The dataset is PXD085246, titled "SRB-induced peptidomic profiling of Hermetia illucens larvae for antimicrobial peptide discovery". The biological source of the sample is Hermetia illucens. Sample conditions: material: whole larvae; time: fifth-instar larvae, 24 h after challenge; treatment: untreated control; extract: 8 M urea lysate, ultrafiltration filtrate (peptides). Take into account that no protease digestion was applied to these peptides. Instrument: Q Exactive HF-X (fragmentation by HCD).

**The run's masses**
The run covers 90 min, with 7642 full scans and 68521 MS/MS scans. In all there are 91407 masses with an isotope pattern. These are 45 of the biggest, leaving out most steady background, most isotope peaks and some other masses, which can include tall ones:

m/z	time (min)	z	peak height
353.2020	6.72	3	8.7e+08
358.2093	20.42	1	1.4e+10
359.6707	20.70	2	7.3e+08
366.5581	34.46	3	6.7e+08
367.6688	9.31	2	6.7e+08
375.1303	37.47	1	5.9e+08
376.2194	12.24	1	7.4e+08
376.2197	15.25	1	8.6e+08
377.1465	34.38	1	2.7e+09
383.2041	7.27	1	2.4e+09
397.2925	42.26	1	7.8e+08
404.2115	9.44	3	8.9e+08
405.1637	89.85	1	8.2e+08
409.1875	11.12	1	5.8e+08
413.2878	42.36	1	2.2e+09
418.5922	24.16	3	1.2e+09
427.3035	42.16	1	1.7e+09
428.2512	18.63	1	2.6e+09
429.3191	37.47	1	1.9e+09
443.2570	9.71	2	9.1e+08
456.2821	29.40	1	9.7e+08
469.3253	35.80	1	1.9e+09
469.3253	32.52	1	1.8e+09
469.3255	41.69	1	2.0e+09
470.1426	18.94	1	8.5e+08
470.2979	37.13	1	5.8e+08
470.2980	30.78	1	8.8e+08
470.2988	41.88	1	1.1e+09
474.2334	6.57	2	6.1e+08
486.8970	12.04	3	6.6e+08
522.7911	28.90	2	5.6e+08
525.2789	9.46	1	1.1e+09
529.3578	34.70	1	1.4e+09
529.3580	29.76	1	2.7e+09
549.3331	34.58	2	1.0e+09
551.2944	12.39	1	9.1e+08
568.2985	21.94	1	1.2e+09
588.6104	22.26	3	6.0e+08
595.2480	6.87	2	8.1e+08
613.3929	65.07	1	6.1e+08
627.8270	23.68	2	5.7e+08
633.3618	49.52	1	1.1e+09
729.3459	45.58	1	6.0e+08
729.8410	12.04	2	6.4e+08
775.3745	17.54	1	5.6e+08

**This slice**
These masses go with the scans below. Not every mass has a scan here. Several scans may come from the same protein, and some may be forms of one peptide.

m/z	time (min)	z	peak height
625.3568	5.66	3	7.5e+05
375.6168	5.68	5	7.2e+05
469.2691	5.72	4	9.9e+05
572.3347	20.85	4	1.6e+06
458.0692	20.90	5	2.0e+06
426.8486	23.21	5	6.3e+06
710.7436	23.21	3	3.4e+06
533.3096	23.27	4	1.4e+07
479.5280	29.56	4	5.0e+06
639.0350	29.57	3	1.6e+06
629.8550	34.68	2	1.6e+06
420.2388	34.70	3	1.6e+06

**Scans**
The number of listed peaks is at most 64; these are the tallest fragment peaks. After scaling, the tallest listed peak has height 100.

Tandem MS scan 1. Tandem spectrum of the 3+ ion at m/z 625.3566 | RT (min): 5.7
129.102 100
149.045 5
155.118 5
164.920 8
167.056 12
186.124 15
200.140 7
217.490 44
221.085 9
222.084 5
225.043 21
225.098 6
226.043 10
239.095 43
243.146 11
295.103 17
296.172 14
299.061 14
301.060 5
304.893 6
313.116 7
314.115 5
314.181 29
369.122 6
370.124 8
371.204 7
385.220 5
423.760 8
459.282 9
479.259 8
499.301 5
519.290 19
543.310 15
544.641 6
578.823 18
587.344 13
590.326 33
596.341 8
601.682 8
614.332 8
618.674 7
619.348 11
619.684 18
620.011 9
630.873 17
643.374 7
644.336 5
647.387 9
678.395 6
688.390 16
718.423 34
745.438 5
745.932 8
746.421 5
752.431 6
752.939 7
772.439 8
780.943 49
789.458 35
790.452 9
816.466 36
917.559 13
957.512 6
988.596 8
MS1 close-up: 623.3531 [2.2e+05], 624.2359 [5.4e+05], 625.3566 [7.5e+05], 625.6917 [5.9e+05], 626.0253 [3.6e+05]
Peak assignments:
m/z 186.124: internal-GK
m/z 200.140: internal-KA
m/z 243.146: b3
m/z 296.172: b4-H2O
m/z 314.181: b4
m/z 371.204: b5
m/z 459.282: y9++
m/z 479.259: b11++
m/z 499.301: b6
m/z 519.290: y5
m/z 543.310: b12++
m/z 578.823: b13++
m/z 587.344: y18+++
m/z 590.326: y6
m/z 614.332: b7
m/z 619.348: precursor-H2O+++
m/z 619.684: precursor-NH3+++
m/z 630.873: y13++
m/z 678.395: b15++
m/z 688.390: y14++
m/z 718.423: y7
m/z 752.431: y15++
m/z 752.939: y15++ M+1
m/z 772.439: y8-NH3
m/z 780.943: y16++
m/z 789.458: y8
m/z 816.466: y17++
m/z 917.559: y9
m/z 957.512: b11
m/z 988.596: y10
Best candidate: GGKAGKDSGKAKAKAVSRSA
Conf.: confident, 99%
Could also be: none
Protein: Histone H2A (HERILL_LOCUS12911, A0A7R8V2G8)

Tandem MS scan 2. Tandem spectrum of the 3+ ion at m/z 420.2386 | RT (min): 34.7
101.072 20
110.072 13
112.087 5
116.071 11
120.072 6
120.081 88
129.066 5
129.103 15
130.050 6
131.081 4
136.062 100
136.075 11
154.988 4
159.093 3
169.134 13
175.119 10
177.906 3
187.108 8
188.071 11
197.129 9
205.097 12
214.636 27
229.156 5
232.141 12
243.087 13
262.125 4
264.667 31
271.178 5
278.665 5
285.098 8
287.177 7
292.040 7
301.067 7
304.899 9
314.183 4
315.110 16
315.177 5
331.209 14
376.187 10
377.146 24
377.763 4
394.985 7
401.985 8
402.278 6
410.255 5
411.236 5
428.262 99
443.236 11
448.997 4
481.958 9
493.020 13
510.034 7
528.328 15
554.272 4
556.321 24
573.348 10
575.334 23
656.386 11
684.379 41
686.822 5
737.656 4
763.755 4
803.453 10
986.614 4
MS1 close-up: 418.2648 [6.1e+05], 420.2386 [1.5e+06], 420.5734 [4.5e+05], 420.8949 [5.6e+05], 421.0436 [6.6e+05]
Peak assignments:
m/z 101.072: immonium Q
m/z 112.087: immonium R-NH3
m/z 120.081: immonium F
m/z 129.066: internal-AG
m/z 131.081: a2
m/z 169.134: internal-PV-CO
m/z 175.119: y1
m/z 197.129: internal-PV
m/z 214.636: y4++
m/z 232.141: y2
m/z 278.665: b6++
m/z 314.183: y3-NH3
m/z 315.177: b3
m/z 331.209: y3
m/z 411.236: y4-NH3
m/z 428.262: y4
m/z 443.236: b5
m/z 528.328: a6
m/z 556.321: b6
m/z 575.334: y5
m/z 656.386: a7
m/z 684.379: b7
Best candidate: SARAGLQFPVGR
Conf.: confident, 99%
Could also be: none
Protein: Histone H2A (HERILL_LOCUS12911, A0A7R8V2G8)

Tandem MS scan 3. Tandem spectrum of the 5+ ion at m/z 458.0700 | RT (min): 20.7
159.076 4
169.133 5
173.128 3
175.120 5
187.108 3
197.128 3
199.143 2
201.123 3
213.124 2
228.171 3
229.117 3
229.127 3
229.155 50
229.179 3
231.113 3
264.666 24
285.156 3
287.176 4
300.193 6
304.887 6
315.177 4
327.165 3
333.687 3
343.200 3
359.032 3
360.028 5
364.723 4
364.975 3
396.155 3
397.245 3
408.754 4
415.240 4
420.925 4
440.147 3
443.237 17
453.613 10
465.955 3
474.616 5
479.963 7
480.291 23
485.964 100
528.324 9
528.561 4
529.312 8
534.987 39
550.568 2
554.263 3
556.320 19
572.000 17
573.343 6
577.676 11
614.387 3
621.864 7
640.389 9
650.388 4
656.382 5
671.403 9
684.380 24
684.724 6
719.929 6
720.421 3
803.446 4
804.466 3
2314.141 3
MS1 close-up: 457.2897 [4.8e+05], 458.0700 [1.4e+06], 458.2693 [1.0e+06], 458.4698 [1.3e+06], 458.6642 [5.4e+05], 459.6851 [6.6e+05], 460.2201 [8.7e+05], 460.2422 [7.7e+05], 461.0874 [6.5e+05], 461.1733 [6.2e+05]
Compared with scan 2, this peptide measures about 1027.62 Da heavier. Recurring here: that scan's b3, b5, b6, b7 and y1.
Peak assignments:
m/z 159.076: b2
m/z 169.133: internal-PV-CO
m/z 175.120: y1
m/z 197.128: internal-PV
m/z 315.177: b3
m/z 333.687: b7-H2O++
m/z 415.240: a5
m/z 443.237: b5
m/z 453.613: y11+++
m/z 485.964: y12+++
m/z 528.324: a6
m/z 534.987: y13+++
m/z 556.320: b6
m/z 577.676: y14+++
m/z 621.864: y10-NH3++
m/z 640.389: y5
m/z 656.382: a7
m/z 671.403: y11-NH3++
m/z 684.380: b7
m/z 719.929: y12-NH3++
Best candidate: SARAGLQFPVGRIHRHLKSR
Conf.: fairly confident, 90%
Could also be: none
Protein: Histone H2A (HERILL_LOCUS12911, A0A7R8V2G8)

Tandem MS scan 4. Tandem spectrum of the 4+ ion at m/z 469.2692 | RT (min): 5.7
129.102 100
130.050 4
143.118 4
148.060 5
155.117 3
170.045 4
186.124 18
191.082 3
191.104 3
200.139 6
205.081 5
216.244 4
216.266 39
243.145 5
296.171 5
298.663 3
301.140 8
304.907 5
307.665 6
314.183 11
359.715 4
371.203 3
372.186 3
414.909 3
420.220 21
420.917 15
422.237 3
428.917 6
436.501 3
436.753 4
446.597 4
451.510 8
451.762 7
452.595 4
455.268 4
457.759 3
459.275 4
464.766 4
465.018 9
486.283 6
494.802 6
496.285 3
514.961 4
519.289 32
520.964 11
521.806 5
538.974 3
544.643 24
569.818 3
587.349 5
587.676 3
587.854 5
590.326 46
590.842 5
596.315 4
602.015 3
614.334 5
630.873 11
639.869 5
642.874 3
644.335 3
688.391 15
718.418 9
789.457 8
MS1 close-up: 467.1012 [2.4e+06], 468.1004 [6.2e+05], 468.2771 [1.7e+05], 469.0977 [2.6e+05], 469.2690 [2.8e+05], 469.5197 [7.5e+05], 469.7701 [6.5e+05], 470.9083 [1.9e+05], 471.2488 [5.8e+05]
Same neutral mass as scan 1, in a different charge state and at about the same time. Recurring here: that scan's b5, y5, y6, y7, y8, y9++, y13++ and y14++.
Peak assignments:
m/z 186.124: internal-GK
m/z 200.139: internal-KA
m/z 243.145: b3
m/z 296.171: b4-H2O
m/z 298.663: b7-H2O++
m/z 307.665: b7++
m/z 314.183: b4
m/z 359.715: y7++
m/z 371.203: b5
m/z 372.186: internal-AGKD
m/z 420.220: y4
m/z 420.917: y13+++
m/z 428.917: b14+++
m/z 452.595: b15+++
m/z 459.275: y9++
m/z 464.766: precursor-H2O++++
m/z 465.018: precursor-NH3++++
m/z 486.283: y10-NH3++
m/z 494.802: y10++
m/z 519.289: y5
m/z 520.964: y16+++
m/z 544.643: y17+++
m/z 569.818: b13-H2O++
m/z 587.349: y12++
m/z 587.854: y12++ M+1
m/z 590.326: y6
m/z 596.315: b7-H2O
m/z 630.873: y13++
m/z 642.874: b14++
m/z 688.391: y14++
m/z 718.418: y7
m/z 789.457: y8
Best candidate: GGKAGKDSGKAKAKAVSRSA
Conf.: confident, 99%
Could also be: none
Protein: Histone H2A (HERILL_LOCUS12911, A0A7R8V2G8)

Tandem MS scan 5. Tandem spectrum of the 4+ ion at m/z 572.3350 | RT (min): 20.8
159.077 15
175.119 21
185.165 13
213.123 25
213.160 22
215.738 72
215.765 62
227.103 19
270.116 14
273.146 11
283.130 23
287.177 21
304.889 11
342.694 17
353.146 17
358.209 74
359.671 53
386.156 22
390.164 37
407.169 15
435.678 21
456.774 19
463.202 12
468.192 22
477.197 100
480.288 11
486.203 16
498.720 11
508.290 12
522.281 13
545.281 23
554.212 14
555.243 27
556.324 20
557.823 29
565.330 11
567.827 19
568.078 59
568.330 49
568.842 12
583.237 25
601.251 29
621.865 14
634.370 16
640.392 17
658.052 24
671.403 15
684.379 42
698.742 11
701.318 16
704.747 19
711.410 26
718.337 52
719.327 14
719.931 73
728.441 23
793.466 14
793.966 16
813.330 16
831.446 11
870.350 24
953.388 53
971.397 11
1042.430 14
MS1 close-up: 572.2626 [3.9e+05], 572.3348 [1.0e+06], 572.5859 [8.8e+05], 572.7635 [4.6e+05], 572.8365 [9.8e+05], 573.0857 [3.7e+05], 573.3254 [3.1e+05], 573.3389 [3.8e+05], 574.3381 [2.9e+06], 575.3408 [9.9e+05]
The same neutral mass as scan 3, at another charge and at about the same time. The peaks in common include that scan's b2, b6, b7, y1 and y5.
Peak assignments:
m/z 159.077: b2
m/z 175.119: y1
m/z 342.694: b7++
m/z 556.324: b6
m/z 567.827: precursor-H2O++++
m/z 568.078: precursor-NH3++++
m/z 568.330: precursor-NH3++++ M+1
m/z 621.865: y10-NH3++
m/z 634.370: y16+++
m/z 640.392: y5
m/z 658.052: y17+++
m/z 671.403: y11-NH3++
m/z 684.379: b7
m/z 704.747: b19+++
m/z 719.931: y12-NH3++
m/z 728.441: y12++
m/z 793.466: y13-NH3++
m/z 793.966: y13-NH3++ M+1
m/z 831.446: b8
Best candidate: SARAGLQFPVGRIHRHLKSR
Conf.: fairly confident, 90%
Could also be: none
Protein: Histone H2A (HERILL_LOCUS12911, A0A7R8V2G8)

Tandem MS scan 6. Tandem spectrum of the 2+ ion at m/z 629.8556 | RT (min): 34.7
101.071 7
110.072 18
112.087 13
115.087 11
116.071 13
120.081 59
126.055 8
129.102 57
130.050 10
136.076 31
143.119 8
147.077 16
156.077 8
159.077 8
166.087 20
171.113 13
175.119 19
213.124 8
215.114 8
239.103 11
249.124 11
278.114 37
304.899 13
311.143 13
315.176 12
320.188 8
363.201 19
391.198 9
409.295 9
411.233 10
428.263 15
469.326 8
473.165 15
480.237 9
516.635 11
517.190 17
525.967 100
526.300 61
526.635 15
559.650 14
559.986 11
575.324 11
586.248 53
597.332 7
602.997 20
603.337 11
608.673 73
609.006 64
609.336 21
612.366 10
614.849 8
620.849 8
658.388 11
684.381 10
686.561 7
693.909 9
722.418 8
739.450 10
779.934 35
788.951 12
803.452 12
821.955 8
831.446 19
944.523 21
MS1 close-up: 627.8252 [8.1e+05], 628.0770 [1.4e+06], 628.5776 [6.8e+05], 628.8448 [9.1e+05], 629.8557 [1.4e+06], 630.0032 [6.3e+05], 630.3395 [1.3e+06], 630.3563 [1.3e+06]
The same neutral mass as scan 2, in a different charge state and at about the same time. Shared peaks include scan 2's b3, b7, y1, y4 and y5.
Peak assignments:
m/z 101.071: immonium Q
m/z 112.087: immonium R-NH3
m/z 120.081: immonium F
m/z 159.077: b2
m/z 175.119: y1
m/z 215.114: y2-NH3
m/z 315.176: b3
m/z 411.233: y4-NH3
m/z 428.263: y4
m/z 575.324: y5
m/z 620.849: precursor-H2O++
m/z 684.381: b7
m/z 803.452: a8
m/z 831.446: b8
m/z 944.523: y9
Best candidate: SARAGLQFPVGR
Conf.: fairly confident, 90%
Could also be: none
Protein: Histone H2A (HERILL_LOCUS12911, A0A7R8V2G8)

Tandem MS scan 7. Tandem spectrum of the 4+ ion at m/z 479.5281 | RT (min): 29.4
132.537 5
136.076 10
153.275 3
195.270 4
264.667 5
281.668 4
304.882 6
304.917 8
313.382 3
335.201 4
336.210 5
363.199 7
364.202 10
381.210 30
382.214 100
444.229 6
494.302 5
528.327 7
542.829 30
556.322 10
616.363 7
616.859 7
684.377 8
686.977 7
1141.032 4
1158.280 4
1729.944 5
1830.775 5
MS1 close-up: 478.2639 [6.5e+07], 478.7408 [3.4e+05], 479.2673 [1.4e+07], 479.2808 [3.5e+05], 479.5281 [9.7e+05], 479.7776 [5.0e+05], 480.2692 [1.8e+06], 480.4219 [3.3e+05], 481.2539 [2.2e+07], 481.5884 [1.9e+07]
Against scan 5, the neutral mass is about 371.23 Da lighter. The peaks in common include that scan's b6 and b7. Moved by the same mass, divided by the ion's charge: that scan's y12++ to 542.829 (y9++ here).
Peak assignments:
m/z 281.668: y4++
m/z 494.302: y8++
m/z 528.327: a6
m/z 542.829: y9++
m/z 556.322: b6
m/z 616.363: y10++
m/z 616.859: y10++ M+1
m/z 684.377: b7
Best candidate: SARAGLQFPVGRIHRHL
Conf.: fairly confident, 90%
Could also be: none
Protein: Histone H2A (HERILL_LOCUS12911, A0A7R8V2G8)

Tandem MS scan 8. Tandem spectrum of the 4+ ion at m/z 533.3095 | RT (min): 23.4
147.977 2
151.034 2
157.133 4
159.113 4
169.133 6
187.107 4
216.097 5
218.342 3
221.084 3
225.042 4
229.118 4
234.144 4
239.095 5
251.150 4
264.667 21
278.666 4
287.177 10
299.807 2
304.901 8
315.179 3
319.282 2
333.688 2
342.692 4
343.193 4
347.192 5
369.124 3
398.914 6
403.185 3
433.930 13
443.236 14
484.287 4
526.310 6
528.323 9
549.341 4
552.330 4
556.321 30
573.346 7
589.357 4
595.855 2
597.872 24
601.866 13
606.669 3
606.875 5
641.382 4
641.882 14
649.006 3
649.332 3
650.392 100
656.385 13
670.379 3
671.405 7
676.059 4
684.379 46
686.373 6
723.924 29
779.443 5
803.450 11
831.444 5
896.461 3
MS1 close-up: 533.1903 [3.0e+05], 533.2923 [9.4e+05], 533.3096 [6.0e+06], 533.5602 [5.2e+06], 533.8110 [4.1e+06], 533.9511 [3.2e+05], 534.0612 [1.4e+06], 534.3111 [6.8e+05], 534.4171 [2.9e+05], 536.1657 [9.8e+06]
Compared with scan 5, the neutral mass is about 156.10 Da lighter. The peaks in common include scan 5's b6, b7, b7++ and b8. Shifted by that mass, divided by the ion's charge: that scan's y5 to 484.287 (y4 here), y12++ to 650.392 (y11++ here).
Peak assignments:
m/z 234.144: y2
m/z 251.150: internal-IH
m/z 278.666: b6++
m/z 315.179: b3
m/z 333.688: b7-H2O++
m/z 342.692: b7++
m/z 433.930: y11+++
m/z 443.236: b5
m/z 484.287: y4
m/z 528.323: a6
m/z 552.330: y9++
m/z 556.321: b6
m/z 601.866: y10++
m/z 641.382: y11-H2O++
m/z 641.882: y11-NH3++
m/z 650.392: y11++
m/z 656.385: a7
m/z 684.379: b7
m/z 723.924: y12++
m/z 779.443: y13-NH3++
m/z 803.450: a8
m/z 831.444: b8
Best candidate: SARAGLQFPVGRIHRHLKS
Conf.: confident, 99%
Could also be: none
Protein: Histone H2A (HERILL_LOCUS12911, A0A7R8V2G8)

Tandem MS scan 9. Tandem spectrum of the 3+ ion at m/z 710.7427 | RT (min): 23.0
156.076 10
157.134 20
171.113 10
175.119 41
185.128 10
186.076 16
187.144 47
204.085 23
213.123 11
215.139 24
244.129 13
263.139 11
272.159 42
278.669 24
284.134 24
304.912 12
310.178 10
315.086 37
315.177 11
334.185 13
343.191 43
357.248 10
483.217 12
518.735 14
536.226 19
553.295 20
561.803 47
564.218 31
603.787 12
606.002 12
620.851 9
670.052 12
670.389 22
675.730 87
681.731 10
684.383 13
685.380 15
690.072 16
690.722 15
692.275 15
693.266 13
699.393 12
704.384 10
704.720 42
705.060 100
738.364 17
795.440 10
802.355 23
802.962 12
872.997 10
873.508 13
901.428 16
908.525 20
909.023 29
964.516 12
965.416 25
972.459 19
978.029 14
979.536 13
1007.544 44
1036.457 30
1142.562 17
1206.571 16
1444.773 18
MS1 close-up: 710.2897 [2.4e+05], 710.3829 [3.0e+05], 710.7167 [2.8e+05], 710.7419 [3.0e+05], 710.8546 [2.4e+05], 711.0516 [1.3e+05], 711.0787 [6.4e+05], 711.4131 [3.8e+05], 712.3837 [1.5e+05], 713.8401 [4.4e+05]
The same neutral mass as scan 8, at another charge and at about the same time. Shared peaks include that scan's b3, b6++ and b7.
Peak assignments:
m/z 278.669: b6++
m/z 315.177: b3
m/z 334.185: b7-NH3++
m/z 620.851: b12++
m/z 681.731: y18+++
m/z 684.383: b7
m/z 705.060: precursor-NH3+++
m/z 872.997: y15++
m/z 873.508: y7-NH3
m/z 908.525: y16++
m/z 909.023: y16++ M+1
Best candidate: SARAGLQFPVGRIHRHLKS
Conf.: fairly confident, 90%
Could also be: none
Protein: Histone H2A (HERILL_LOCUS12911, A0A7R8V2G8)

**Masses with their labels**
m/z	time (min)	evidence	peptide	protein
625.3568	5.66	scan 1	GGKAGKDSGKAKAKAVSRSA	Histone H2A (A0A7R8V2G8)
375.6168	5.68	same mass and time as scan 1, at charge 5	GGKAGKDSGKAKAKAVSRSA	Histone H2A (A0A7R8V2G8)
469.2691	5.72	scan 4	GGKAGKDSGKAKAKAVSRSA	Histone H2A (A0A7R8V2G8)
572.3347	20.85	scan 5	SARAGLQFPVGRIHRHLKSR	Histone H2A (A0A7R8V2G8)
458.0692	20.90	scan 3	SARAGLQFPVGRIHRHLKSR	Histone H2A (A0A7R8V2G8)
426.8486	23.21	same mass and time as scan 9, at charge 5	SARAGLQFPVGRIHRHLKS	Histone H2A (A0A7R8V2G8)
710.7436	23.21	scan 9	SARAGLQFPVGRIHRHLKS	Histone H2A (A0A7R8V2G8)
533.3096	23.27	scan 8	SARAGLQFPVGRIHRHLKS	Histone H2A (A0A7R8V2G8)
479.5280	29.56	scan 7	SARAGLQFPVGRIHRHL	Histone H2A (A0A7R8V2G8)
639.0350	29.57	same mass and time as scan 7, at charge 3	SARAGLQFPVGRIHRHL	Histone H2A (A0A7R8V2G8)
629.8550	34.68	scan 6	SARAGLQFPVGR	Histone H2A (A0A7R8V2G8)
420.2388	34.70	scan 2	SARAGLQFPVGR	Histone H2A (A0A7R8V2G8)

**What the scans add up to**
- Scans 1, 2, 3, 4, 5, 6, 7, 8 and 9: 5 peptides of Histone H2A (HERILL_LOCUS12911, A0A7R8V2G8). These scans cover residues 3-40 of its 126 residues.